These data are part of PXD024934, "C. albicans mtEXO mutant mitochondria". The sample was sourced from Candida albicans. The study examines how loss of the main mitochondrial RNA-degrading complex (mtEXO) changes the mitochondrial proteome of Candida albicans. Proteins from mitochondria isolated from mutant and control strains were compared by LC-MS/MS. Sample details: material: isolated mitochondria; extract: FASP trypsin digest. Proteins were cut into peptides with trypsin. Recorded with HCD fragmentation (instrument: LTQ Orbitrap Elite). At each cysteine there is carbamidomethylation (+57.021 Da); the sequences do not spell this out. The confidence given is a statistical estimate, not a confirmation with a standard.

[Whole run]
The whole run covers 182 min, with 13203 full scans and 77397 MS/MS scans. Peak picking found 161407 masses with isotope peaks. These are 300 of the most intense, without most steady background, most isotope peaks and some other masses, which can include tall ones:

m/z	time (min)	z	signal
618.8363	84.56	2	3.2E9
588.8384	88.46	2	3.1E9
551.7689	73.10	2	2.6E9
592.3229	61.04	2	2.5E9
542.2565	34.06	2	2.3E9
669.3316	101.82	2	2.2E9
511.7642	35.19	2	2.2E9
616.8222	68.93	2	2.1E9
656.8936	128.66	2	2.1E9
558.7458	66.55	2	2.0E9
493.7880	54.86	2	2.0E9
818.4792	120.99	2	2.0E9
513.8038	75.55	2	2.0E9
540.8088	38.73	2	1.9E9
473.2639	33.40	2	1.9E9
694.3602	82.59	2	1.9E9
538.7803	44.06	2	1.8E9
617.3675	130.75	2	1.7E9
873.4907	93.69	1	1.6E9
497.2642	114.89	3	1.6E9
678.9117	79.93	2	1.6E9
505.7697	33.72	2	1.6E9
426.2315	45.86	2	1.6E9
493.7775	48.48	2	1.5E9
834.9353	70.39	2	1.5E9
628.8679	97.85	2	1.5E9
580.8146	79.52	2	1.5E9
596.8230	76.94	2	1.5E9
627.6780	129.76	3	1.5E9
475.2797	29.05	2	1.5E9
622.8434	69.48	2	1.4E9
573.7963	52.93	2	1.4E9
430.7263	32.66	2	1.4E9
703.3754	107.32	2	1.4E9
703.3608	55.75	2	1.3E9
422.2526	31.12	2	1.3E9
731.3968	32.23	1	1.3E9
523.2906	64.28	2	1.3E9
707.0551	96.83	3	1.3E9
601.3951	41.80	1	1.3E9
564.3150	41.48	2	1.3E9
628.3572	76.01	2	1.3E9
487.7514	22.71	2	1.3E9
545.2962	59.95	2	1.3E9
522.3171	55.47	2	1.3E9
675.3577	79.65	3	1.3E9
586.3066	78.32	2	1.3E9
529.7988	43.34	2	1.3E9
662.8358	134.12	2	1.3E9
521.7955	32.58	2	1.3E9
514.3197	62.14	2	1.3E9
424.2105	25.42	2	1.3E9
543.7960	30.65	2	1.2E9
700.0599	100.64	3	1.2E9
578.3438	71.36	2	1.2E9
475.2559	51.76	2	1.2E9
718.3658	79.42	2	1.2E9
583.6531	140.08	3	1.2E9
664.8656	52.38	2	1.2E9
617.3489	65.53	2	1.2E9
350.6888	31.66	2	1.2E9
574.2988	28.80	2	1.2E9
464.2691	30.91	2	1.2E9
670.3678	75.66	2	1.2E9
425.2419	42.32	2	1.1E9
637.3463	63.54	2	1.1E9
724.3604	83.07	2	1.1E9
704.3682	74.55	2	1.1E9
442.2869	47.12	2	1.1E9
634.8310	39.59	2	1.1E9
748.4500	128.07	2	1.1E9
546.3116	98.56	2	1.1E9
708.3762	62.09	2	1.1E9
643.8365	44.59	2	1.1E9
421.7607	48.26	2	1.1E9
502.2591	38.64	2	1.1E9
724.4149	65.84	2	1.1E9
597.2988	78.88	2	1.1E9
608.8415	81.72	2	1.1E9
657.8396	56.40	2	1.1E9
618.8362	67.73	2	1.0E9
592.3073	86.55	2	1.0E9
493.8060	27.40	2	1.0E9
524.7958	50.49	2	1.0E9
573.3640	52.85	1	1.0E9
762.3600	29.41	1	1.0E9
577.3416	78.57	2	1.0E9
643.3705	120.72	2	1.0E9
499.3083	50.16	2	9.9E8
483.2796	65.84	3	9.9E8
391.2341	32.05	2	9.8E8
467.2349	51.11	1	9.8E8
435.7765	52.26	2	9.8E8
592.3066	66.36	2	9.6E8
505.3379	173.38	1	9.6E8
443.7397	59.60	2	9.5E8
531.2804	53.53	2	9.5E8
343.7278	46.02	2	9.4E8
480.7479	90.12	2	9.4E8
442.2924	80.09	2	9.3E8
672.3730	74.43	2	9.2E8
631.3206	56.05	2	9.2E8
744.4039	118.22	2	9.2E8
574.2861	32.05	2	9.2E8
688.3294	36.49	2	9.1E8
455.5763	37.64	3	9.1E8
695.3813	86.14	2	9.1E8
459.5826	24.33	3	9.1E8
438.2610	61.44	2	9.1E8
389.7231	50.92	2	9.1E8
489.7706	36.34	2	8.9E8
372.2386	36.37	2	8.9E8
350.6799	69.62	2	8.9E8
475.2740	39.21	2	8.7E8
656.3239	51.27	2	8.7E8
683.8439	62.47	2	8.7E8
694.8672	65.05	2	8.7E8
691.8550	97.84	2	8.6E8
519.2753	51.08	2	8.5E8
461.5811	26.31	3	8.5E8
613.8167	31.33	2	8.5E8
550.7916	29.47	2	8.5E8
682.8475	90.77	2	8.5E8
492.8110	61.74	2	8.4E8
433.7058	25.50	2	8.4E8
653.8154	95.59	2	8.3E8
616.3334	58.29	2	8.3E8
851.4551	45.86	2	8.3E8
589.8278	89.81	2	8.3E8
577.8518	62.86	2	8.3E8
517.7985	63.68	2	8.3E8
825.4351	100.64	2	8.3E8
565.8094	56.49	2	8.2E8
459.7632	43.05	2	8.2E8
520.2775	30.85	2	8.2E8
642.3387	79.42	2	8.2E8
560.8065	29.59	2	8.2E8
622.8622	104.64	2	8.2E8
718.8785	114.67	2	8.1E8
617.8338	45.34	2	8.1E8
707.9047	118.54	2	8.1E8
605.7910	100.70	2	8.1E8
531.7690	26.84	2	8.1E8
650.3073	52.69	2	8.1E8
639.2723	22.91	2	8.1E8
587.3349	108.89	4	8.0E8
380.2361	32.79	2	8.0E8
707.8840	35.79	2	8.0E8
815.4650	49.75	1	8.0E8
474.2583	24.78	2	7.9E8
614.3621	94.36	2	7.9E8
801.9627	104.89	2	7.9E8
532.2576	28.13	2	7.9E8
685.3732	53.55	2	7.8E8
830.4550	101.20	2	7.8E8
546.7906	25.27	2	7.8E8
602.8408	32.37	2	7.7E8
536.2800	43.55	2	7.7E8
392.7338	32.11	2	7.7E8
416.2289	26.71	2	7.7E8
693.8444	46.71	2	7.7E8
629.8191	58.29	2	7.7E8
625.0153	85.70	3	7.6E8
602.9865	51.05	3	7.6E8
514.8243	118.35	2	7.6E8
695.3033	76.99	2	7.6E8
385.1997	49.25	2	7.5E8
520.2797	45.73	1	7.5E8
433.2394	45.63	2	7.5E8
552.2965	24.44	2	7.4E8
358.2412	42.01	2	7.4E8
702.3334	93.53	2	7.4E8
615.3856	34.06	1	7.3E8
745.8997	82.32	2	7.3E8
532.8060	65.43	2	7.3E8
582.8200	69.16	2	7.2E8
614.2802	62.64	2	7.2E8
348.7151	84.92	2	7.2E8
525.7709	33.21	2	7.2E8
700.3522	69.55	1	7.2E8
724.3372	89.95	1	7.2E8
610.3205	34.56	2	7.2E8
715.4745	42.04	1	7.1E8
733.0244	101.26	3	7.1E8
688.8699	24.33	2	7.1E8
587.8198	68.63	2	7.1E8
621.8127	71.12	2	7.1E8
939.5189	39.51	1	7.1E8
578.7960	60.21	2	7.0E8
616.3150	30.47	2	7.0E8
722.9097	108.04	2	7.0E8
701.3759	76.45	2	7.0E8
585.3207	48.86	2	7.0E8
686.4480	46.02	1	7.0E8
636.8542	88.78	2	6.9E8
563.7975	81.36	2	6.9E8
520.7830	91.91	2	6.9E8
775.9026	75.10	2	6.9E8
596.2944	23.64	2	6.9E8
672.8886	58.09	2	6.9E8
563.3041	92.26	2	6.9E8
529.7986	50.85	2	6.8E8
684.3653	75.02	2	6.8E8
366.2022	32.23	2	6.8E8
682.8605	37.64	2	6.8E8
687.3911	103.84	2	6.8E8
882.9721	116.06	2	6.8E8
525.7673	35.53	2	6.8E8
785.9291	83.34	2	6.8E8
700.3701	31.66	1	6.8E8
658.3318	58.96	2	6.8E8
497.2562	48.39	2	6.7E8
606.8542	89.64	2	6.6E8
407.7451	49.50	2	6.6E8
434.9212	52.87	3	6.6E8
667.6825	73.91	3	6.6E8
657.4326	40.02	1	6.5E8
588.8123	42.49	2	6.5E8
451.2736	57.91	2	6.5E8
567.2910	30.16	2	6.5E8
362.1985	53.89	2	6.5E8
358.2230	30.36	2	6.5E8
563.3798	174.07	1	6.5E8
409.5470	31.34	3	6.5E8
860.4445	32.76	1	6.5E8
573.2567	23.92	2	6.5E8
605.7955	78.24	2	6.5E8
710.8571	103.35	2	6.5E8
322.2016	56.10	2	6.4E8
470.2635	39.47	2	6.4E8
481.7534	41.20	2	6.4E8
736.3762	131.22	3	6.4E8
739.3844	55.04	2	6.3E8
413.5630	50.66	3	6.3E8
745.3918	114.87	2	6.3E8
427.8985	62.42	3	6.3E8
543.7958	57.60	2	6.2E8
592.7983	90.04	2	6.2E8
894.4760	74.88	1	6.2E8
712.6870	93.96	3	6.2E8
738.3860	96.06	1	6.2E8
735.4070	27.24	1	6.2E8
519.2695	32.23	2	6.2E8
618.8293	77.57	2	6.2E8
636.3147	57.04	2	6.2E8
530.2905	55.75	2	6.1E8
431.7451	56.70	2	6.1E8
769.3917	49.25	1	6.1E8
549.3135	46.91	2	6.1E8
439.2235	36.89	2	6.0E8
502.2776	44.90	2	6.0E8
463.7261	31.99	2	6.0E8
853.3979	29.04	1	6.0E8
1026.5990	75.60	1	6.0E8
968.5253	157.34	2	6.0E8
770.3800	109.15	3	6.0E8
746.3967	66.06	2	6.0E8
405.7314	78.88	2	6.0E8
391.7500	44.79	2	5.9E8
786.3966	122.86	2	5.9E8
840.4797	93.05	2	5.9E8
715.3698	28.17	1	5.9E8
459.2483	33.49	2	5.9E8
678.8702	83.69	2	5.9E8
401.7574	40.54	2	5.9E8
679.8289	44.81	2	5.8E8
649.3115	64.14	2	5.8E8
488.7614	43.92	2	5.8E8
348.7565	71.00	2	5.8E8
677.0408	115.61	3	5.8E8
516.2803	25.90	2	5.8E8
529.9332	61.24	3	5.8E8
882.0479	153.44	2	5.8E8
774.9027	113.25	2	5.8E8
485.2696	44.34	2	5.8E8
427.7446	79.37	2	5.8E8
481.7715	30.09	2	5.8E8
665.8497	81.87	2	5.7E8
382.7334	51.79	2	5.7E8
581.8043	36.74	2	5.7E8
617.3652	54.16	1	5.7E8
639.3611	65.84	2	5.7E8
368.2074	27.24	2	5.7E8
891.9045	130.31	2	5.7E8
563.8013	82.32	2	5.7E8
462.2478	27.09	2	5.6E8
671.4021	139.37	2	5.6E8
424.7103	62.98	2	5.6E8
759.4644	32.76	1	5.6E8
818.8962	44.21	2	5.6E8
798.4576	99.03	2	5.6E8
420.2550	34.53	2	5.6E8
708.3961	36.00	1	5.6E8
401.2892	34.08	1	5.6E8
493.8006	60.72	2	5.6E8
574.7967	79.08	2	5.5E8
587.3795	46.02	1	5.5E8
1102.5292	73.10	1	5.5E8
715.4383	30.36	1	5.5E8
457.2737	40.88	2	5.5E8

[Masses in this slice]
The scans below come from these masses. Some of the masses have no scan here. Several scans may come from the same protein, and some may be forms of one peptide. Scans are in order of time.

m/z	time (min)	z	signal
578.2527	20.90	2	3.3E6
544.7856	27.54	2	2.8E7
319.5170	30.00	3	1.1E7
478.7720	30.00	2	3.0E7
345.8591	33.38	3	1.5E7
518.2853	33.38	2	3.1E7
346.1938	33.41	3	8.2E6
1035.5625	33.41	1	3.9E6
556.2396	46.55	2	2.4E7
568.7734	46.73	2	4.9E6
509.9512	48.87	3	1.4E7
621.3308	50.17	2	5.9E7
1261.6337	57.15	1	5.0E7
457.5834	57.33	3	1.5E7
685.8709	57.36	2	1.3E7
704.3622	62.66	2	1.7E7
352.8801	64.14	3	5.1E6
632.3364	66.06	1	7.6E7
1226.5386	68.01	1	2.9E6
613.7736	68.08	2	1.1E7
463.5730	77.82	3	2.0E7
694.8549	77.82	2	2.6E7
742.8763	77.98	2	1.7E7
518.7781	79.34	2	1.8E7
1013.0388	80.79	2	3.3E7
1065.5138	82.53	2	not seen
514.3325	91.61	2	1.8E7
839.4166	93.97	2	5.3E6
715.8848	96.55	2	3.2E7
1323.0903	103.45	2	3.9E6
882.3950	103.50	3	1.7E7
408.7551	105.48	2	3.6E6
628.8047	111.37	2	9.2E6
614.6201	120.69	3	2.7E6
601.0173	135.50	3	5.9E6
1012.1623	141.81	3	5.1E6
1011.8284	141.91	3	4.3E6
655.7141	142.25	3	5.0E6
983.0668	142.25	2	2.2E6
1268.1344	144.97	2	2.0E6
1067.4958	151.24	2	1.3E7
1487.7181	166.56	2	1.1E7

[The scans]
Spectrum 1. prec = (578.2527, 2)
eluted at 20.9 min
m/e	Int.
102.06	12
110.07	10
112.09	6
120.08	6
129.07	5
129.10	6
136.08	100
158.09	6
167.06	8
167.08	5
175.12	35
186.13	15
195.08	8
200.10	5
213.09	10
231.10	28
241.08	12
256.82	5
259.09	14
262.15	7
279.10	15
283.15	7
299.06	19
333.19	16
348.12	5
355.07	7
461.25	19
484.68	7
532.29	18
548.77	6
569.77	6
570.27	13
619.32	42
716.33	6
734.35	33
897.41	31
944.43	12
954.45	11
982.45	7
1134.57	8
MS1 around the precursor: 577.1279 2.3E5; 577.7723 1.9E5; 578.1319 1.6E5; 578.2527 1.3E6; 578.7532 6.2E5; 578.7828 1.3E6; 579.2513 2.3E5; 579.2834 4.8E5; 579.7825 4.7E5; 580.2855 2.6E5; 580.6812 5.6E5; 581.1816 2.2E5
Interpreted peaks: 175.12 [y1] | 262.15 [y2] | 333.19 [y3] | 461.25 [y4] | 532.29 [y5] | 619.32 [y6] | 734.35 [y7] | 897.41 [y8] | 259.09 [b2] | 158.09 [y1-NH3] | 716.33 [y7-H2O] | 241.08 [b2-H2O] | 102.06 [a1] | 231.10 [a2] | 200.10 [int. AQ] | 279.10 [int. YD] | 112.09 [Imm-R-NH3] | 136.08 [Imm-Y]
Best hit: EEYDSAQASR
Probability: 0.99

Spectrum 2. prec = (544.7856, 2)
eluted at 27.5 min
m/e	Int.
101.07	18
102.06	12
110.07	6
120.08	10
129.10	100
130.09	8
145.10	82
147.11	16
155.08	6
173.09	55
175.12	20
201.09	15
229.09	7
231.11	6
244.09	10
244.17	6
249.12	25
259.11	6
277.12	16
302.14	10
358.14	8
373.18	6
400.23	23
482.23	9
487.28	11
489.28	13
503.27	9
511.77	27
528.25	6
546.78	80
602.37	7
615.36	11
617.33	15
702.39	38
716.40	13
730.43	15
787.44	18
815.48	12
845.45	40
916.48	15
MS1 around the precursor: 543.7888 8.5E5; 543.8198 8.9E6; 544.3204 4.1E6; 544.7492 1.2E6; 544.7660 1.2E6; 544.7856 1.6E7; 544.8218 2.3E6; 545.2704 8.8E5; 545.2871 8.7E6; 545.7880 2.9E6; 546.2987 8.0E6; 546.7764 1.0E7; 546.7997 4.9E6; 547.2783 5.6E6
Interpreted peaks: 147.11 [y1] | 201.09 [b2] | 129.10 [y1-H2O] | 130.09 [y1-NH3] | 173.09 [a2] | 101.07 [Imm-Q] | 102.06 [Imm-E]
Best hit: AEQVLTNADK
Probability: 0.60
Alternative assignments: GWDLKNNNK (0.15)

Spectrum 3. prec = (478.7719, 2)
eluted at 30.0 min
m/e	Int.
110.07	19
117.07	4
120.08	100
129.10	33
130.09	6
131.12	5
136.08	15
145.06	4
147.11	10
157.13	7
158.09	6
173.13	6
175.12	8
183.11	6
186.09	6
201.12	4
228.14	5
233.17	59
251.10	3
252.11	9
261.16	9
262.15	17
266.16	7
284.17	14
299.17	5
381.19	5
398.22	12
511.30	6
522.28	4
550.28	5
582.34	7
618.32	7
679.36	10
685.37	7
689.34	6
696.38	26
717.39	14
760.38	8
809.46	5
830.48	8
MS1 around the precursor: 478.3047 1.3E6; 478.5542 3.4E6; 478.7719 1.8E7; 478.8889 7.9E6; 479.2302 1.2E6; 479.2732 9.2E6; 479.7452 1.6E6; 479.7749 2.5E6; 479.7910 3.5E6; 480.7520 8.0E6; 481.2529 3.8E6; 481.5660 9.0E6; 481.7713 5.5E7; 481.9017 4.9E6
Interpreted peaks: 147.11 [y1] | 284.17 [y2] | 398.22 [y3] | 511.30 [y4] | 582.34 [y5] | 696.38 [y6] | 261.16 [b2] | 129.10 [y1-H2O] | 130.09 [y1-NH3] | 266.16 [y2-H2O] | 381.19 [y3-NH3] | 679.36 [y6-NH3] | 233.17 [a2] | 158.09 [int. NA-CO] | 186.09 [int. NA] | 228.14 [int. IN] | 252.11 [int. NH] | 299.17 [int. INA] | 110.07 [Imm-H] | 120.08 [Imm-F]
Best hit: FINAINHK
Probability: 0.99

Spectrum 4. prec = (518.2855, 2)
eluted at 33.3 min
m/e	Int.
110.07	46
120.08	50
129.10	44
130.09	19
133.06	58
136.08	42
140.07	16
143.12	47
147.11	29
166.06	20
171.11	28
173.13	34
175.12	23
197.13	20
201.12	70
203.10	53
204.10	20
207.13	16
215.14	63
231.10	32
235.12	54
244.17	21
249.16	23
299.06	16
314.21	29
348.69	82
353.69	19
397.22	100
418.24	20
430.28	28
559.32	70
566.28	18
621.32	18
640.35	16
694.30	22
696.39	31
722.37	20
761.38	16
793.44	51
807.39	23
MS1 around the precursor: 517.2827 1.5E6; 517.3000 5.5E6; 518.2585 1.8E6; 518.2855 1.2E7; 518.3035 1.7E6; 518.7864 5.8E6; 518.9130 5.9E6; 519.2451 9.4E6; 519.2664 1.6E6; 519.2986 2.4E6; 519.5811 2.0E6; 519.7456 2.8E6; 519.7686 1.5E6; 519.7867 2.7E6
Interpreted peaks: 175.12 [y1] | 430.28 [y4] | 559.32 [y5] | 696.39 [y6] | 348.69 [y6^2] | 793.44 [y7] | 397.22 [y7^2] | 215.14 [a2] | 110.07 [Imm-H]
Best hit: ELPHEVVGR
Probability: 0.99

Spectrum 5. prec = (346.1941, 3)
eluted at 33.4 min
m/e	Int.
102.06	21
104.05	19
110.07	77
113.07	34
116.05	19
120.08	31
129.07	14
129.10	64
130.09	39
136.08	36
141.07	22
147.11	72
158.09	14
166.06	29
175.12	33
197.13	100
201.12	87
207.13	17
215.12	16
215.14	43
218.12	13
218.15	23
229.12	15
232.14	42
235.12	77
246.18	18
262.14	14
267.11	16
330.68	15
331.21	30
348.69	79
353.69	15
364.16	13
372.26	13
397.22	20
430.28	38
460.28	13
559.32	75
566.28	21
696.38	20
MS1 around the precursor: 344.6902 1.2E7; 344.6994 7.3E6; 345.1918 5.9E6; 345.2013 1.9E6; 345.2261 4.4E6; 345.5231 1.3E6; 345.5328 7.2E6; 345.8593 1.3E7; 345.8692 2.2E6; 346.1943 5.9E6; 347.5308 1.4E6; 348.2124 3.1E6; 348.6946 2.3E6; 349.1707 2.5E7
Interpreted peaks: 175.12 [y1] | 232.14 [y2] | 331.21 [y3] | 430.28 [y4] | 559.32 [y5] | 696.38 [y6] | 348.69 [y6^2] | 397.22 [y7^2] | 158.09 [y1-NH3] | 215.12 [y2-NH3] | 102.06 [a1] | 215.14 [a2] | 364.16 [int. PHE] | 110.07 [Imm-H]
Best hit: ELPHEVVGR isolated at M+1
Probability: 0.99

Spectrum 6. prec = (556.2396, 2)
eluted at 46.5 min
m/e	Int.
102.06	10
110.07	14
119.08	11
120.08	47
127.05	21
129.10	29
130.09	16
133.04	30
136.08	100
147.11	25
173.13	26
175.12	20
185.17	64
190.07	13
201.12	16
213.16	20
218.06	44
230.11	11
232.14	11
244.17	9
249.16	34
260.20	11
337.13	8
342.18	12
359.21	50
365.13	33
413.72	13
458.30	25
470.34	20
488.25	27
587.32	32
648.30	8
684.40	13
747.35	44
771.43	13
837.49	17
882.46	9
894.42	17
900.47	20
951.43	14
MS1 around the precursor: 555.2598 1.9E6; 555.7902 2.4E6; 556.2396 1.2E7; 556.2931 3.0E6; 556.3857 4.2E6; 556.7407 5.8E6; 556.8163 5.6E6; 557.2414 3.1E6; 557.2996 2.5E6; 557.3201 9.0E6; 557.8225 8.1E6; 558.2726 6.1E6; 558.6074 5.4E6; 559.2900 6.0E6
Interpreted peaks: 175.12 [y1] | 359.21 [y3] | 488.25 [y4] | 587.32 [y5] | 747.35 [y6] | 894.42 [y7] | 951.43 [y8] | 218.06 [b2] | 365.13 [b3] | 342.18 [y3-NH3] | 133.04 [a1] | 190.07 [a2] | 337.13 [a3] | 102.06 [Imm-E] | 120.08 [Imm-F]
Best hit: CGFCVEPSR
Probability: 0.99
Probably mixed in: VIESPEPTIK/2 at m/z 556.82, with 147.11 [y1] | 213.16 [b2] | 260.20 [y2] | 458.30 [y4] | 684.40 [y6] | 771.43 [y7] | 900.47 [y8]

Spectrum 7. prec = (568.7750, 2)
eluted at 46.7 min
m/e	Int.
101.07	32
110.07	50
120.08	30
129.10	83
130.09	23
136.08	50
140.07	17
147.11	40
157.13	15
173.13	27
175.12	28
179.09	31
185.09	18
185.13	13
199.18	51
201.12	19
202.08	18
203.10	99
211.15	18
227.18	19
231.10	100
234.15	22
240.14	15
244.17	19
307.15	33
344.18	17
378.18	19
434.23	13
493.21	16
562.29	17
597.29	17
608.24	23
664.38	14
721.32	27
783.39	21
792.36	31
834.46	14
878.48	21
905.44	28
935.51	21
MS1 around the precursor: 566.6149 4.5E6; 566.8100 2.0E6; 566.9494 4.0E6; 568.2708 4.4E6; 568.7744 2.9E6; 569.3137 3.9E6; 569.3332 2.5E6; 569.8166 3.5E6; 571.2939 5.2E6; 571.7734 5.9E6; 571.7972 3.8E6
Interpreted peaks: 147.11 [y1] | 307.15 [y2] | 378.18 [y3] | 493.21 [y4] | 608.24 [y5] | 721.32 [y6] | 792.36 [y7] | 905.44 [y8] | 231.10 [b2] | 344.18 [b3] | 129.10 [y1-H2O] | 130.09 [y1-NH3] | 203.10 [a2]
Best hit: TELAIDDACK isolated at M+1
Probability: 0.99

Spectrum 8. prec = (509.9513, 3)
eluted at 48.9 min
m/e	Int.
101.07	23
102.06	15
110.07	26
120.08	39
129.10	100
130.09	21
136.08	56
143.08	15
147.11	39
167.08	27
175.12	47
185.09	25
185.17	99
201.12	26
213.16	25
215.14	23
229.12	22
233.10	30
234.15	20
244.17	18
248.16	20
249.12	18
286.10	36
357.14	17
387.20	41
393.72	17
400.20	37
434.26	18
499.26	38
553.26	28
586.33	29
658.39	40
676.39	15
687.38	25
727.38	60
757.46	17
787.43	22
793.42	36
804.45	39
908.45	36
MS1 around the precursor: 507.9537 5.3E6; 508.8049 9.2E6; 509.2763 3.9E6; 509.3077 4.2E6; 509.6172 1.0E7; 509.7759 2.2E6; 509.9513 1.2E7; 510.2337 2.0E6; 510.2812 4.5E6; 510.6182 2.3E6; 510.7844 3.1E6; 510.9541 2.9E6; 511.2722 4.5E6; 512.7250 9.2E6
Interpreted peaks: 175.12 [y1] | 387.20 [y3] | 586.33 [y5] | 687.38 [y6] | 400.20 [b4] | 499.26 [b5] | 727.38 [b7]
Best hit: RAGDVLDLTAKPDR isolated at M+1
Probability: 0.99

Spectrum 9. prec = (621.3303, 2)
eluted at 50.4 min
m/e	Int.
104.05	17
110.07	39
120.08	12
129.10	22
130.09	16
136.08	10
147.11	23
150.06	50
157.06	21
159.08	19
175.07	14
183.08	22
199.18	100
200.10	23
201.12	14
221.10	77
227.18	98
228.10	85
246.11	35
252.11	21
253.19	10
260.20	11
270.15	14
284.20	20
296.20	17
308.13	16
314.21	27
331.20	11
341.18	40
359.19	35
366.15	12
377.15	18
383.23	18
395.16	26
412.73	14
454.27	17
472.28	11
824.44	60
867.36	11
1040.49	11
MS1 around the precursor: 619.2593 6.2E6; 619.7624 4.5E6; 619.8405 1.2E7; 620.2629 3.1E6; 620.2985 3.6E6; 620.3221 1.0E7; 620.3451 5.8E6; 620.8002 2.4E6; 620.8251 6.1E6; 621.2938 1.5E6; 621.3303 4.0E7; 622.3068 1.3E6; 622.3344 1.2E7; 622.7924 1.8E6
Interpreted peaks: 147.11 [y1] | 260.20 [y2] | 252.11 [b3] | 366.15 [b4] | 867.36 [b9] | 129.10 [y1-H2O] | 130.09 [y1-NH3] | 110.07 [Imm-H]
Best hit: GGHNLSDADILK isolated at M+2
Probability: 0.75

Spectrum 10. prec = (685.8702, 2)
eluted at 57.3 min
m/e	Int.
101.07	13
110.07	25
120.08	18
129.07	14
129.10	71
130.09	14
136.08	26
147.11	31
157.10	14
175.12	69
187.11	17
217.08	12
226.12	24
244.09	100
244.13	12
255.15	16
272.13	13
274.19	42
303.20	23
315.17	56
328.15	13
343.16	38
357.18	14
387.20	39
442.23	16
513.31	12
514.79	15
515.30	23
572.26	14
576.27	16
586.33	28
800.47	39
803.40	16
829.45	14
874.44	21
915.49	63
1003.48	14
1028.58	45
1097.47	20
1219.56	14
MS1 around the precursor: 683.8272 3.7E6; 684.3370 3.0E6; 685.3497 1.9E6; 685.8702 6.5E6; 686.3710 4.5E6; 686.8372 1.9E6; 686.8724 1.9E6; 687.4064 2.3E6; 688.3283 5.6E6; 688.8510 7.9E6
Interpreted peaks: 175.12 [y1] | 387.20 [y3] | 515.30 [y4] | 586.33 [y5] | 800.47 [y7] | 915.49 [y8] | 1028.58 [y9] | 514.79 [y9^2] | 129.07 [b2] | 244.09 [b3] | 343.16 [b4] | 101.07 [a2] | 315.17 [a4] | 272.13 [int. GDV]
Best hit: AGDVLDLTAKPDR
Probability: 0.99

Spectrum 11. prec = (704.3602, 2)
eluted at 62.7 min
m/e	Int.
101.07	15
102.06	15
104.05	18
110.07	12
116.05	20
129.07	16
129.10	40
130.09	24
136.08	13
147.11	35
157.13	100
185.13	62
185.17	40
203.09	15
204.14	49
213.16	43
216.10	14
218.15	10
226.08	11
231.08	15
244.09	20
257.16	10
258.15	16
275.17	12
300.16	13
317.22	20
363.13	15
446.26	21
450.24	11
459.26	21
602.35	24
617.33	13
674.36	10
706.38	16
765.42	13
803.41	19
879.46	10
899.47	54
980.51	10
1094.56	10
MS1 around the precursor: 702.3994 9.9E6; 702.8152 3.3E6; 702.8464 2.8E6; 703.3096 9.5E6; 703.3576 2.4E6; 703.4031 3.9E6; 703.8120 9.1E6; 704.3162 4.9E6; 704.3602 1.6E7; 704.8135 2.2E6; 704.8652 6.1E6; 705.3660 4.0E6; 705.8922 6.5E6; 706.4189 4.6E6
Interpreted peaks: 147.11 [y1] | 204.14 [y2] | 317.22 [y3] | 446.26 [y4] | 602.35 [y6] | 765.42 [y7] | 879.46 [y8] | 980.51 [y9] | 1094.56 [y10] | 185.13 [b2] | 129.10 [y1-H2O] | 130.09 [y1-NH3] | 157.13 [a2] | 216.10 [int. NT] | 226.08 [int. EN-H2O] | 244.09 [int. EN] | 300.16 [int. EIG] | 102.06 [Imm-E] | 136.08 [Imm-Y]
Best hit: ALENTNYGVEIGK
Probability: 0.99

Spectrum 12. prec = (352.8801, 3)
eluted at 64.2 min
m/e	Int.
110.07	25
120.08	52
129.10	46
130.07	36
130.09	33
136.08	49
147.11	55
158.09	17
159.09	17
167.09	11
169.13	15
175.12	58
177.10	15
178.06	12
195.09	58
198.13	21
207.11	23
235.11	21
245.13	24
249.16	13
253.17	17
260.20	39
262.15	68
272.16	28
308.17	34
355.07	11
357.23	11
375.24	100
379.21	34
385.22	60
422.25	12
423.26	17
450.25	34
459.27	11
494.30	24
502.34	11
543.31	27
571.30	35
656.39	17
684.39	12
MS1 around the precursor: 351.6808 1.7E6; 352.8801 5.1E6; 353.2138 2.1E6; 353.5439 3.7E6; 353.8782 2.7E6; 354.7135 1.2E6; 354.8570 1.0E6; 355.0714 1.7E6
Interpreted peaks: 147.11 [y1] | 260.20 [y2] | 423.26 [y3] | 494.30 [y4] | 375.24 [y7^2] | 195.09 [b2] | 308.17 [b3] | 379.21 [b4] | 450.25 [b5] | 129.10 [y1-H2O] | 130.09 [y1-NH3] | 167.09 [a2] | 422.25 [a5] | 207.11 [int. AY-CO] | 235.11 [int. AY] | 110.07 [Imm-H] | 136.08 [Imm-Y]
Best hit: GHIAALAYLK
Probability: 0.99

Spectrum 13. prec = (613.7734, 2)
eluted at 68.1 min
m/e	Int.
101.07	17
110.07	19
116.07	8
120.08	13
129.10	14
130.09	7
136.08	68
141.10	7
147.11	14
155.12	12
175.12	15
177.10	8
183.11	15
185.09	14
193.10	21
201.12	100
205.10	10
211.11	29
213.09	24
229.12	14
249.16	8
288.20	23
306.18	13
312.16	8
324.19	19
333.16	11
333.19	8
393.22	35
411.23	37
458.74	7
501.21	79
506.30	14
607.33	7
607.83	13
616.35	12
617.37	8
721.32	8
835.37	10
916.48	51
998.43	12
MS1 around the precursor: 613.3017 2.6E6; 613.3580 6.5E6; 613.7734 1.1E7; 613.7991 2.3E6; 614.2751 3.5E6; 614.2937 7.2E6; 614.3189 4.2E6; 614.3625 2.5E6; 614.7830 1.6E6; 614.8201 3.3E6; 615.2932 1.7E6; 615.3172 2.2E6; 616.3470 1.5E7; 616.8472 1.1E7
Interpreted peaks: 147.11 [y1] | 333.19 [y2] | 721.32 [y6] | 835.37 [y7] | 998.43 [y8] | 229.12 [b2] | 129.10 [y1-H2O] | 130.09 [y1-NH3] | 211.11 [b2-H2O] | 201.12 [a2] | 136.08 [Imm-Y]
Best hit: DIYNSDDAWK
Probability: 0.99

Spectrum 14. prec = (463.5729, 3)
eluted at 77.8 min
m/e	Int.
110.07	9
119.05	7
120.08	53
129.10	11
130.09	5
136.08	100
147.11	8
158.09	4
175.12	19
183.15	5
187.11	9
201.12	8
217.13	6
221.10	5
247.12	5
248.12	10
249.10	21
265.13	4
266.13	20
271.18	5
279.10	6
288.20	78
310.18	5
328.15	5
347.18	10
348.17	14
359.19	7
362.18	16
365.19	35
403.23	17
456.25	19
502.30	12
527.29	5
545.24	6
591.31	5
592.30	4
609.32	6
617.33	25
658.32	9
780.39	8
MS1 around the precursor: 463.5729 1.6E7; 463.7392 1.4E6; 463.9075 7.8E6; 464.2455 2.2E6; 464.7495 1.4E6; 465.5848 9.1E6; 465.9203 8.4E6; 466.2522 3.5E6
Interpreted peaks: 175.12 [y1] | 288.20 [y2] | 403.23 [y3] | 502.30 [y4] | 617.33 [y5] | 780.39 [y6] | 266.13 [b2] | 365.19 [b3] | 609.32 [b5] | 158.09 [y1-NH3] | 271.18 [y2-NH3] | 248.12 [b2-H2O] | 249.10 [b2-NH3] | 347.18 [b3-H2O] | 348.17 [b3-NH3] | 591.31 [b5-H2O] | 279.10 [int. YD] | 110.07 [Imm-H] | 120.08 [Imm-F] | 136.08 [Imm-Y]
Best hit: QHVPFYDVDIR
Probability: 0.99

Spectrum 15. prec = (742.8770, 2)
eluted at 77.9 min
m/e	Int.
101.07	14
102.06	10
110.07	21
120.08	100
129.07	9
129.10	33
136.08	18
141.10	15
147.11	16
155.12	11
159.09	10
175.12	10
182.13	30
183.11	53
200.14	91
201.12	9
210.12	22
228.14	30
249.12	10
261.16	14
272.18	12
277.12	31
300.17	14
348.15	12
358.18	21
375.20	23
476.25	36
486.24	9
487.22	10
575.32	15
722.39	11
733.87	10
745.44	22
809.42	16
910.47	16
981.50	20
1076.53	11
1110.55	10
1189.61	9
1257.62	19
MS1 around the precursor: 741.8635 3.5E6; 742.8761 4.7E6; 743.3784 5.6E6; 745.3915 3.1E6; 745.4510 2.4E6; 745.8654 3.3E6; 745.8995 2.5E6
Interpreted peaks: 147.11 [y1] | 261.16 [y2] | 476.25 [y4] | 575.32 [y5] | 722.39 [y6] | 809.42 [y7] | 910.47 [y8] | 981.50 [y9] | 1257.62 [y11] | 228.14 [b2] | 375.20 [b3] | 1110.55 [b10] | 129.10 [y1-H2O] | 210.12 [b2-H2O] | 358.18 [b3-NH3] | 486.24 [b4-H2O] | 487.22 [b4-NH3] | 101.07 [a1] | 200.14 [a2] | 733.87 [parent-H2O^2] | 183.11 [int. VT-H2O] | 201.12 [int. VT] | 249.12 [int. FE-CO] | 277.12 [int. FE] | 348.15 [int. FEA] | 102.06 [Imm-E] | 120.08 [Imm-F]
Best hit: QVFEATSFVTNNK
Probability: 0.99

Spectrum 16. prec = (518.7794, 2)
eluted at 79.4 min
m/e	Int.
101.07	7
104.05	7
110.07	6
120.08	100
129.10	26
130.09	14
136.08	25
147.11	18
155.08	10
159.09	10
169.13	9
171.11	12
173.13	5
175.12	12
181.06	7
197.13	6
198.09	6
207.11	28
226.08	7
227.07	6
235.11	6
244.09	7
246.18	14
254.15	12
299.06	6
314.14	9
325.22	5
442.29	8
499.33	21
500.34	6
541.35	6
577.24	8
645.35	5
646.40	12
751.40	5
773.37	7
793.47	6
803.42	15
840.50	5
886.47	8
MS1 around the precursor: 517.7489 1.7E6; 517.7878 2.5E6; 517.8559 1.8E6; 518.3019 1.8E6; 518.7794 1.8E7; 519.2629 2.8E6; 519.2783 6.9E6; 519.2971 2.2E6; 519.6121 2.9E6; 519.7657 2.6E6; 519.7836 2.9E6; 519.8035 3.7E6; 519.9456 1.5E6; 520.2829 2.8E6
Interpreted peaks: 147.11 [y1] | 246.18 [y2] | 499.33 [y5] | 646.40 [y6] | 793.47 [y7] | 244.09 [b2] | 129.10 [y1-H2O] | 130.09 [y1-NH3] | 226.08 [b2-H2O] | 227.07 [b2-NH3] | 577.24 [b5-H2O] | 773.37 [b7-H2O] | 101.07 [a1] | 155.08 [int. GP] | 169.13 [int. PV-CO] | 197.13 [int. PV] | 254.15 [int. GPV] | 120.08 [Imm-F]
Best hit: QDFFGPVVK
Probability: 0.99

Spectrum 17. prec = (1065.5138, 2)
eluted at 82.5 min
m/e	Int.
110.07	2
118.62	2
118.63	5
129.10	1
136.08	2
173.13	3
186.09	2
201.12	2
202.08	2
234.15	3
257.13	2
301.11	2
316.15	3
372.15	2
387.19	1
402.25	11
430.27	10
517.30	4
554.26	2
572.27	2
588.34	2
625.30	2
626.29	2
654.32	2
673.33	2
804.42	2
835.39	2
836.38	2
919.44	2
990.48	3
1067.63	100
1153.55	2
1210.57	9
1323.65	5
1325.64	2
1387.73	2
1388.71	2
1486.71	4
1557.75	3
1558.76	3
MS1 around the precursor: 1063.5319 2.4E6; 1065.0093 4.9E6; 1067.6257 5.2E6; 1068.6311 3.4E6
Interpreted peaks: no assignments
Best hit: unknown
Seems to contain ions of: TVDANAAYLGYADSEASPVSK/2 at m/z 1065.01, with 201.12 [b2] | 234.15 [y2] | 316.15 [b3] | 430.27 [y4] | 588.34 [y6] | 804.42 [y8] | 990.48 [y10] | 1210.57 [b12] | 1323.65 [y13] | 1486.71 [y14] | 1557.75 [y15]

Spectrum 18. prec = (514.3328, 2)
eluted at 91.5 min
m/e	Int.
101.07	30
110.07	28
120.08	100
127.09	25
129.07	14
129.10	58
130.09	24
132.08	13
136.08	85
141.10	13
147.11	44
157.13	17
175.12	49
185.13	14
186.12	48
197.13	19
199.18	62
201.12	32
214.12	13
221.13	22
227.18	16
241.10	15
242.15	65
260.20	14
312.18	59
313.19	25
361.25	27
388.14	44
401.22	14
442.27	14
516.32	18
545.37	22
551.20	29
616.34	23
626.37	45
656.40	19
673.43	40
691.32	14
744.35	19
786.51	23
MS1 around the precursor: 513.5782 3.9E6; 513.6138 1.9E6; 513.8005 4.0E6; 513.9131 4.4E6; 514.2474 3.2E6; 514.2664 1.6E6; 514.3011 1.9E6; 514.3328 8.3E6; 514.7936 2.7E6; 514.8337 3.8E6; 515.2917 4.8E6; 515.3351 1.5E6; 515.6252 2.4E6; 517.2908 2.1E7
Interpreted peaks: 147.11 [y1] | 260.20 [y2] | 361.25 [y3] | 545.37 [y5] | 673.43 [y6] | 786.51 [y7] | 129.07 [b2] | 242.15 [b3] | 129.10 [y1-H2O] | 130.09 [y1-NH3] | 656.40 [y6-NH3] | 101.07 [a2] | 313.19 [int. IQA]
Best hit: GALIQAITLK
Probability: 0.99

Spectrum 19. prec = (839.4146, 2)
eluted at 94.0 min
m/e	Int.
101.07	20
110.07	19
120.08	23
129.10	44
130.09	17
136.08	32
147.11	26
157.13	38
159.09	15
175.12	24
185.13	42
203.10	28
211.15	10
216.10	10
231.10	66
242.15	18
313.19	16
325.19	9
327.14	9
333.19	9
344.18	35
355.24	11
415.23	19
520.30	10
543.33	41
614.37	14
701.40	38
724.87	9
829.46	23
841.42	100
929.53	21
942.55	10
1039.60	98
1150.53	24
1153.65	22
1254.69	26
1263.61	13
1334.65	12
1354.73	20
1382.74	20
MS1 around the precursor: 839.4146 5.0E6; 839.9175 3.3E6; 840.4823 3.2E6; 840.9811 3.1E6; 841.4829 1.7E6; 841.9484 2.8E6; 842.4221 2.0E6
Interpreted peaks: 147.11 [y1] | 333.19 [y2] | 1150.53 [y9] | 1263.61 [y10] | 1334.65 [y11] | 231.10 [b2] | 344.18 [b3] | 415.23 [b4] | 129.10 [y1-H2O] | 130.09 [y1-NH3] | 203.10 [a2] | 159.09 [Imm-W]
Best hit: TELAIDDACKDLWK
Probability: 0.90

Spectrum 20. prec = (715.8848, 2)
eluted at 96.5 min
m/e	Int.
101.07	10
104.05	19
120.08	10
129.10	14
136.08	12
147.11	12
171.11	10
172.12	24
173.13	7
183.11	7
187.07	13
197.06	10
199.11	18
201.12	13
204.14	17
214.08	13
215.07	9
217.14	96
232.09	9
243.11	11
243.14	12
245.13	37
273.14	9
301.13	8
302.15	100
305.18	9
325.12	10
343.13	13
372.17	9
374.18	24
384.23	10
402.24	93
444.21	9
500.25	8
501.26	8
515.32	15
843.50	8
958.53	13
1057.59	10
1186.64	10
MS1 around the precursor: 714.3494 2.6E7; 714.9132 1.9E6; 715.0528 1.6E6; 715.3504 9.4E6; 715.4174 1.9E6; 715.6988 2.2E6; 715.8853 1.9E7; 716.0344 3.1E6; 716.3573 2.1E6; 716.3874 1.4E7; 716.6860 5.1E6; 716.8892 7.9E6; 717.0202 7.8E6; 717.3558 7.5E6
Interpreted peaks: 147.11 [y1] | 204.14 [y2] | 305.18 [y3] | 402.24 [y4] | 515.32 [y5] | 843.50 [y8] | 958.53 [y9] | 1057.59 [y10] | 1186.64 [y11] | 245.13 [b2] | 374.18 [b3] | 129.10 [y1-H2O] | 384.23 [y4-H2O] | 217.14 [a2] | 171.11 [int. PT-CO] | 199.11 [int. PT] | 243.14 [int. LE] | 444.21 [int. DSQL] | 101.07 [Imm-Q] | 104.05 [Imm-M]
Best hit: MLEVDSQLLPTGK
Probability: 0.99

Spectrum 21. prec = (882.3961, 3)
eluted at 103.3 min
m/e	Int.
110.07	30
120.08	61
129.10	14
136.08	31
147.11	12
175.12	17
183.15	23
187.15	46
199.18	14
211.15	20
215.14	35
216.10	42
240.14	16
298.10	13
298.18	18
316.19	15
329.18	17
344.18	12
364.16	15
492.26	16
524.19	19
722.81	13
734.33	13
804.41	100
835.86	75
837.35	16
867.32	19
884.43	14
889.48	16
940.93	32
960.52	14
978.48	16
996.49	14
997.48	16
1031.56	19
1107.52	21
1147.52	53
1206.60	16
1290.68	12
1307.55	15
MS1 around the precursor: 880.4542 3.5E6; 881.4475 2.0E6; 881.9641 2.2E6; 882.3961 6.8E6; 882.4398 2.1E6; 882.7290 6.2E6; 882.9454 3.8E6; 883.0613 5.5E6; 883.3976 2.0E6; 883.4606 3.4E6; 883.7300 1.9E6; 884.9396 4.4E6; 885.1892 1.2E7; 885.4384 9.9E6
Interpreted peaks: 175.12 [y1] | 492.26 [y4] | 804.41 [y7] | 1147.52 [y10] | 1307.55 [y11] | 722.81 [y12^2] | 835.86 [y14^2] | 940.93 [y16^2] | 997.48 [y17^2] | 183.15 [int. IP-CO] | 211.15 [int. IP] | 216.10 [int. TN] | 298.10 [int. HC] | 524.19 [int. PEHC] | 734.33 [int. PIPEHC] | 110.07 [Imm-H] | 120.08 [Imm-F] | 136.08 [Imm-Y]
Best hit: FGDNSMIPIPEHCPMDPTNPYGR
Probability: 0.90

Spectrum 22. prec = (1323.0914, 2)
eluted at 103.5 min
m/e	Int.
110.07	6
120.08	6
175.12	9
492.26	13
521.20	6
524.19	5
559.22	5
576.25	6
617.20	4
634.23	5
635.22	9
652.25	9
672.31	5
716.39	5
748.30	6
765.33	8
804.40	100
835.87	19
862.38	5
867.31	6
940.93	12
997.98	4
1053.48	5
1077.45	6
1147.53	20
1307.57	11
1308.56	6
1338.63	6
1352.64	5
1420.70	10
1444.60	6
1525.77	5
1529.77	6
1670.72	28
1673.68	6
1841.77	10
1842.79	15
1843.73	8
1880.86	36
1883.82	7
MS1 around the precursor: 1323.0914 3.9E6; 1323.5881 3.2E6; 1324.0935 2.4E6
The same neutral mass as scan 21, in a different charge state and at about the same time. Recurring here: that scan's y1, y4, y7, y10, y11, y14^2 and y16^2.
Interpreted peaks: 175.12 [y1] | 492.26 [y4] | 804.40 [y7] | 1147.53 [y10] | 1307.57 [y11] | 1444.60 [y12] | 1670.72 [y14] | 835.87 [y14^2] | 1880.86 [y16] | 940.93 [y16^2] | 521.20 [b5] | 652.25 [b6] | 765.33 [b7] | 862.38 [b8] | 1338.63 [b12] | 1841.77 [b16] | 1077.45 [b19^2] | 634.23 [b6-H2O] | 635.22 [b6-NH3] | 748.30 [b7-NH3] | 524.19 [int. PEHC] | 110.07 [Imm-H] | 120.08 [Imm-F] | 1842.79 [b16 M+1]
Best hit: FGDNSMIPIPEHCPMDPTNPYGR
Probability: 0.99

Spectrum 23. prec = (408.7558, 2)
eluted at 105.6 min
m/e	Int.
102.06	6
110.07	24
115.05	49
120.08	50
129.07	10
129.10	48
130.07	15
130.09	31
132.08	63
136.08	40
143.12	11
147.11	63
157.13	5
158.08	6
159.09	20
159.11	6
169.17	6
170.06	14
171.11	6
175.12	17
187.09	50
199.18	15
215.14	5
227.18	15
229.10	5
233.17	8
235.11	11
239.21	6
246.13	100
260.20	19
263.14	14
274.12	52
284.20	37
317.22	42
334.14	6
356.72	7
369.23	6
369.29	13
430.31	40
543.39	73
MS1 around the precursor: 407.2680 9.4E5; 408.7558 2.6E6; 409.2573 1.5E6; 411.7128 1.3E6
Interpreted peaks: 147.11 [y1] | 260.20 [y2] | 317.22 [y3] | 430.31 [y4] | 543.39 [y5] | 274.12 [b2] | 129.10 [y1-H2O] | 130.09 [y1-NH3] | 356.72 [y6-NH3^2] | 246.13 [a2] | 143.12 [int. LG-CO] | 171.11 [int. LG] | 199.18 [int. LL-CO] | 227.18 [int. LL] | 284.20 [int. LLG] | 159.09 [Imm-W]
Best hit: SWLLGLK
Probability: 0.99

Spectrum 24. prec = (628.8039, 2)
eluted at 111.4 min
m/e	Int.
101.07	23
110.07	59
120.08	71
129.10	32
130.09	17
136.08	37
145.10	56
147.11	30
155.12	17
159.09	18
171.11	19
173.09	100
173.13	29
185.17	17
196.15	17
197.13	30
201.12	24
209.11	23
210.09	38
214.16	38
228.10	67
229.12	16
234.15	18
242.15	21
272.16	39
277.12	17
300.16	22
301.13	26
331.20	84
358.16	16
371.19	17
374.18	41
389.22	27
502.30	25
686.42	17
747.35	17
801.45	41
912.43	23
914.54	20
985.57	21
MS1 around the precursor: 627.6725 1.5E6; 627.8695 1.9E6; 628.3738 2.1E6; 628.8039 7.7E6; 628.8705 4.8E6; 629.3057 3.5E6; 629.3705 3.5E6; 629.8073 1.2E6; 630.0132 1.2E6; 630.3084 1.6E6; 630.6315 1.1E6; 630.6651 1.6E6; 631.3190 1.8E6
Interpreted peaks: 374.18 [y3] | 912.43 [y7] | 747.35 [y6-H2O] | 228.10 [b3-H2O] | 110.07 [Imm-H] | 120.08 [Imm-F] | 136.08 [Imm-Y]
Best hit: GSTVFEVYHAF
Probability: 0.60

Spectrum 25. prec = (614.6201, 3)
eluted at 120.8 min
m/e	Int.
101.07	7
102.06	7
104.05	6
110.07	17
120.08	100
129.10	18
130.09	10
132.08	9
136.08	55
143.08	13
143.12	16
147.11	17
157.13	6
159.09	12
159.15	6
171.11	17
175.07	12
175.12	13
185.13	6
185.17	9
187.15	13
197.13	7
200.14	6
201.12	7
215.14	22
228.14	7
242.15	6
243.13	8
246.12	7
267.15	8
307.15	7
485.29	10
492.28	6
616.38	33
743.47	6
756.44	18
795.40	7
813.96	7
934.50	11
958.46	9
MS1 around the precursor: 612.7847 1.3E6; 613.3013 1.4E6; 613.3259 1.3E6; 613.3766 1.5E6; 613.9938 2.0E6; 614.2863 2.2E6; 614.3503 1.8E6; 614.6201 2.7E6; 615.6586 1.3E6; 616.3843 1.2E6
Interpreted peaks: 147.11 [y1] | 307.15 [y2] | 795.40 [y6] | 958.46 [y7] | 129.10 [y1-H2O] | 130.09 [y1-NH3] | 175.07 [a2] | 187.15 [int. LT-CO] | 197.13 [int. LT-H2O] | 215.14 [int. LT] | 101.07 [Imm-Q] | 102.06 [Imm-E] | 110.07 [Imm-H] | 120.08 [Imm-F] | 136.08 [Imm-Y]
Best hit: DSFEQYIYHLTHCK isolated at M+1
Probability: 0.70

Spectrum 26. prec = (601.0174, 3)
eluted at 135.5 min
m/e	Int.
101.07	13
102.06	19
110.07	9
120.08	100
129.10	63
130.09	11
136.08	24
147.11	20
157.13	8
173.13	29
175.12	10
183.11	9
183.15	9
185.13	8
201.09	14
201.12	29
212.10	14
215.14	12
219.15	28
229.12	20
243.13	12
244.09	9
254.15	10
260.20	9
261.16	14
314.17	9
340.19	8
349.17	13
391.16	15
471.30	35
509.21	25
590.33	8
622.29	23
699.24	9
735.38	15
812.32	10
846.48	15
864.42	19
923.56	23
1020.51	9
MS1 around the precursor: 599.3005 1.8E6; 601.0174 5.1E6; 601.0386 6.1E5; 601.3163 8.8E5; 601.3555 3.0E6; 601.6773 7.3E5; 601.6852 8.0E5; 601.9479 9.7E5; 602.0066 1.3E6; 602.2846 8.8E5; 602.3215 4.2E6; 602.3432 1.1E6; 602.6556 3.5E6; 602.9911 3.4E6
Interpreted peaks: 147.11 [y1] | 260.20 [y2] | 471.30 [y4] | 923.56 [y8] | 129.10 [y1-H2O] | 130.09 [y1-NH3] | 219.15 [a2] | 391.16 [int. FQD] | 101.07 [Imm-Q] | 102.06 [Imm-E] | 120.08 [Imm-F]
Best hit: VFQDFLKPIEIPNLK
Probability: 0.90

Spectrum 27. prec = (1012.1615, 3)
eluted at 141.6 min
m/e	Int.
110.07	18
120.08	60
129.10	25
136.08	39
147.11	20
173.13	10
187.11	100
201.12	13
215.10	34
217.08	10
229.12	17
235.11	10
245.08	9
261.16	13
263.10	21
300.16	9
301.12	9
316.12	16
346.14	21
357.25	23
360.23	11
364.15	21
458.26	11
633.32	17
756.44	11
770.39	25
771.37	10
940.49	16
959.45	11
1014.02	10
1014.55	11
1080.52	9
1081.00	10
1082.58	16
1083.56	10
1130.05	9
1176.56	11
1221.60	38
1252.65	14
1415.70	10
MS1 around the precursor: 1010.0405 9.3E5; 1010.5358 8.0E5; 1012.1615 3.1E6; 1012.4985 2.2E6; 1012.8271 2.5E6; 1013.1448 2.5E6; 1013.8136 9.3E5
Interpreted peaks: 147.11 [y1] | 357.25 [y3] | 1221.60 [y10] | 215.10 [b2] | 129.10 [y1-H2O] | 187.11 [a2] | 301.12 [int. GEN] | 110.07 [Imm-H] | 136.08 [Imm-Y]
Best hit: DVSDGENYTVLLHQLQPEYCDLSPLK isolated at M+1
Probability: 0.55

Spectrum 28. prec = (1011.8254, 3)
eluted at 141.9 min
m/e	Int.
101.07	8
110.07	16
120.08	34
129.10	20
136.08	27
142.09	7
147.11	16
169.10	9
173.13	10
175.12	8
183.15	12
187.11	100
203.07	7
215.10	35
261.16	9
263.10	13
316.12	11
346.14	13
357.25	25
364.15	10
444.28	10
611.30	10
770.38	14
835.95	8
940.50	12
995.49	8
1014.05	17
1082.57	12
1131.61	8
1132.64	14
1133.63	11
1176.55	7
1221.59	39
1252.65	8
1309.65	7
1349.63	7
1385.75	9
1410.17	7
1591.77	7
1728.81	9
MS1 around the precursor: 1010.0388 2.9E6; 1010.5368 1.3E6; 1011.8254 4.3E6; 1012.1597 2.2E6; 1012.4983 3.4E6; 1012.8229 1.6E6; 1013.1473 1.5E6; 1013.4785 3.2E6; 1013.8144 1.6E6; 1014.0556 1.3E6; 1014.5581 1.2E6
Interpreted peaks: 147.11 [y1] | 357.25 [y3] | 444.28 [y4] | 995.49 [y8] | 1221.59 [y10] | 611.30 [y10^2] | 1349.63 [y11] | 1410.17 [y24^2] | 215.10 [b2] | 129.10 [y1-H2O] | 187.11 [a2] | 203.07 [int. SD] | 101.07 [Imm-Q] | 110.07 [Imm-H] | 136.08 [Imm-Y]
Best hit: DVSDGENYTVLLHQLQPEYCDLSPLK
Probability: 0.90

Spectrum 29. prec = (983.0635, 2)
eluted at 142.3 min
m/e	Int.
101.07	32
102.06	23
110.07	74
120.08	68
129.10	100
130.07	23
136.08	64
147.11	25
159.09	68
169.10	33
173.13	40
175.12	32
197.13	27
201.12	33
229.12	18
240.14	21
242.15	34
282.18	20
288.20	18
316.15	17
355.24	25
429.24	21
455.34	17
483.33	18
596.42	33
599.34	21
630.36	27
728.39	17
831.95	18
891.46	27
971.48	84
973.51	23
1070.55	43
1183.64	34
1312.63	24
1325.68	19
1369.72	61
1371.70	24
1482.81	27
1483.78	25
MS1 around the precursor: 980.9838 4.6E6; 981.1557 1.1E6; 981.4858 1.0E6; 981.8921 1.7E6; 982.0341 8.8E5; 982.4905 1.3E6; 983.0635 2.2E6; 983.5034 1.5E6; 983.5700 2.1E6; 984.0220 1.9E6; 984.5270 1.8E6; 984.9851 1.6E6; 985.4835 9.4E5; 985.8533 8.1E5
Interpreted peaks: 175.12 [y1] | 630.36 [y5] | 971.48 [y8] | 1070.55 [y9] | 1183.64 [y10] | 1369.72 [y11] | 1482.81 [y12] | 483.33 [b5] | 596.42 [b6] | 282.18 [b3-NH3] | 455.34 [a5] | 242.15 [int. LGA] | 355.24 [int. LGAL] | 102.06 [Imm-E] | 159.09 [Imm-W]
Best hit: KLGALIWLVPEDINEVR
Probability: 0.90

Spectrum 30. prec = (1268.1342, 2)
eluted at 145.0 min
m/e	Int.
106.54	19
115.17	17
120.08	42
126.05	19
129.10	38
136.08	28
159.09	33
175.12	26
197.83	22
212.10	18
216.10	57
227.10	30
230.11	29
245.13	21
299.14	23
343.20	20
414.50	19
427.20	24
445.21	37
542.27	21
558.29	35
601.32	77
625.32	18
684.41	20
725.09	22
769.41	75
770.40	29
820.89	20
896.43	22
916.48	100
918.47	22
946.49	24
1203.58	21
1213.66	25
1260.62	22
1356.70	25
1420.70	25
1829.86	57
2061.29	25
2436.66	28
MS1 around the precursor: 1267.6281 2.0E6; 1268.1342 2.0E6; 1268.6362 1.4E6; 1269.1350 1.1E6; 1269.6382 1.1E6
Interpreted peaks: 601.32 [y5] | 769.41 [y7] | 916.48 [y8] | 1213.66 [y11] | 216.10 [b2] | 445.21 [b4] | 558.29 [b5] | 129.10 [y1-H2O] | 299.14 [b3-H2O] | 427.20 [b4-H2O] | 212.10 [int. NP] | 227.10 [int. PE] | 230.11 [int. TQ] | 245.13 [int. FP] | 343.20 [int. TQL] | 120.08 [Imm-F]
Best hit: NTTQLFPEFENPTVFPAPEIDK isolated at M+1
Probability: 0.90

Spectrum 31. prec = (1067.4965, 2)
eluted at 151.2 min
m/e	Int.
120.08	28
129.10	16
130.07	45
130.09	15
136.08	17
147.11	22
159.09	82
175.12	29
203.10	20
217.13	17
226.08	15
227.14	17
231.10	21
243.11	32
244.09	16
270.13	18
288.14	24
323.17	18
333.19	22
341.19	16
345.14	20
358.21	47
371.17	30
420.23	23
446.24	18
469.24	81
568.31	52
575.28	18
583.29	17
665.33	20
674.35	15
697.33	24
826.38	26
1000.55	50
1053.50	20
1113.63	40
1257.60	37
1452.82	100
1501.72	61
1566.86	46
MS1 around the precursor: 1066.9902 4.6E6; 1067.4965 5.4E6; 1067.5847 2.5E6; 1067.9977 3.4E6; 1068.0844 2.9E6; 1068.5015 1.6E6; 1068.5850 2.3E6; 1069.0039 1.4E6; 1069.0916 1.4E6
Interpreted peaks: 147.11 [y1] | 333.19 [y2] | 420.23 [y3] | 583.29 [y4] | 697.33 [y5] | 826.38 [y6] | 1053.50 [y8] | 1257.60 [y10] | 1501.72 [y12] | 288.14 [b2] | 129.10 [y1-H2O] | 130.09 [y1-NH3] | 270.13 [b2-H2O] | 371.17 [b3-H2O] | 345.14 [int. TEN] | 120.08 [Imm-F] | 136.08 [Imm-Y] | 159.09 [Imm-W]
Best hit: WTTENPFGFNIENYSWK isolated at M+1
Probability: 0.98

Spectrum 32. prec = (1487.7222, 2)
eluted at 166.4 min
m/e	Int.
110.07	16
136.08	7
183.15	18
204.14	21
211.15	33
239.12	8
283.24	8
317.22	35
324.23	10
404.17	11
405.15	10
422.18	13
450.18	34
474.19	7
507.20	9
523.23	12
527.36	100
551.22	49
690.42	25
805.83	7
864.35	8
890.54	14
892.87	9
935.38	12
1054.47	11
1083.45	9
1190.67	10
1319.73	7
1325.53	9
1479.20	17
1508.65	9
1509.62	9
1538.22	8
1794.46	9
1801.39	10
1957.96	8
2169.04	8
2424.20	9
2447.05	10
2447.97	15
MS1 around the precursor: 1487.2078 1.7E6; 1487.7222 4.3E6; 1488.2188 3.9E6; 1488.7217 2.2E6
Interpreted peaks: no assignments
Best hit: not identified

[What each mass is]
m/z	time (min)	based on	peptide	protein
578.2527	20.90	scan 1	EEYDSAQASR	AEP3
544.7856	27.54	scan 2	AEQVLTNADK (uncertain)	SAC6, if the peptide is right
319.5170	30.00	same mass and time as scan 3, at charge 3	FINAINHK	GAL10
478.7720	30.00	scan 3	FINAINHK	GAL10
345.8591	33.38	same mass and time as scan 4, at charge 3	ELPHEVVGR	GAL10
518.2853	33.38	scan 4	ELPHEVVGR	GAL10
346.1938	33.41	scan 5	ELPHEVVGR isolated at M+1	GAL10
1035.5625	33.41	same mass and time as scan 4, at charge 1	ELPHEVVGR	GAL10
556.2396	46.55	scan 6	CGFCVEPSR	GAL10
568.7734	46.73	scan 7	TELAIDDACK isolated at M+1	GAL10
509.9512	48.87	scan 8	RAGDVLDLTAKPDR isolated at M+1	GAL10
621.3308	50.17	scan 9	GGHNLSDADILK isolated at M+2 (uncertain)	SAC6, if the peptide is right
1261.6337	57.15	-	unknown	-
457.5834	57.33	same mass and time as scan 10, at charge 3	AGDVLDLTAKPDR	GAL10
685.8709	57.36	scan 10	AGDVLDLTAKPDR	GAL10
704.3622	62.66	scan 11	ALENTNYGVEIGK	SAC6
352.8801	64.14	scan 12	GHIAALAYLK	GAL10
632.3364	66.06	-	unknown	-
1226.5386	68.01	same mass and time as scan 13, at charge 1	DIYNSDDAWK	GAL10
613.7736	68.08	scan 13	DIYNSDDAWK	GAL10
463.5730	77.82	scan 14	QHVPFYDVDIR	GAL10
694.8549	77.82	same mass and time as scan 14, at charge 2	QHVPFYDVDIR	GAL10
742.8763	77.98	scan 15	QVFEATSFVTNNK	GAL10
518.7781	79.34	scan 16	QDFFGPVVK	GAL10
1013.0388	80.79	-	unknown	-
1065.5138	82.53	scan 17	unknown	-
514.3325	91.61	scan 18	GALIQAITLK	GAL10
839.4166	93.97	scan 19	TELAIDDACKDLWK	GAL10
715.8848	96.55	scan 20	MLEVDSQLLPTGK	GAL10
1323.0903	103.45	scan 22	FGDNSMIPIPEHCPMDPTNPYGR	GAL10
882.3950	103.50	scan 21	FGDNSMIPIPEHCPMDPTNPYGR	GAL10
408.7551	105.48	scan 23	SWLLGLK	AEP3
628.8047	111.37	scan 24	GSTVFEVYHAF (uncertain)	GAL10, if the peptide is right
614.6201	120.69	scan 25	DSFEQYIYHLTHCK isolated at M+1 (uncertain)	AEP3, if the peptide is right
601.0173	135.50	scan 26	VFQDFLKPIEIPNLK	AEP3
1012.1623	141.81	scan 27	DVSDGENYTVLLHQLQPEYCDLSPLK isolated at M+1 (uncertain)	SAC6, if the peptide is right
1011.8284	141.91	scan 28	DVSDGENYTVLLHQLQPEYCDLSPLK	SAC6
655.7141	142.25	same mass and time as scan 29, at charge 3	KLGALIWLVPEDINEVR	SAC6
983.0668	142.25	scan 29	KLGALIWLVPEDINEVR	SAC6
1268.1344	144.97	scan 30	NTTQLFPEFENPTVFPAPEIDK isolated at M+1	AEP3
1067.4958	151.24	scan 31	WTTENPFGFNIENYSWK isolated at M+1	GAL10
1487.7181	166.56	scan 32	unknown	-

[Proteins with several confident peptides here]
- Scans 1, 23, 26 and 30: 4 peptides of Uncharacterized protein (AEP3, A0A1D8PFY1). These scans cover residues 66-80, 86-95, 399-405 and 539-560 of its 599 residues. Scan 25 may belong here too.
- Scans 3, 4, 5, 6, 7, 8, 10, 12, 13, 14, 15, 16, 18, 19, 20, 21, 22 and 31: 16 peptides of Bifunctional protein GAL10 (GAL10, A0A1D8PCN0). These scans cover residues 53-63, 137-159, 170-179, 250-259, 294-316, 325-355, 380-389, 455-463, 545-557, 597-609 and 636-652 of its 675 residues. Scan 24 may belong here too.
- Scans 11, 28 and 29: 3 peptides of Fimbrin (SAC6, A0A1D8PPY8). These scans cover residues 322-347, 479-491 and 614-630 of its 647 residues. Scans 2, 9 and 27 may belong here too.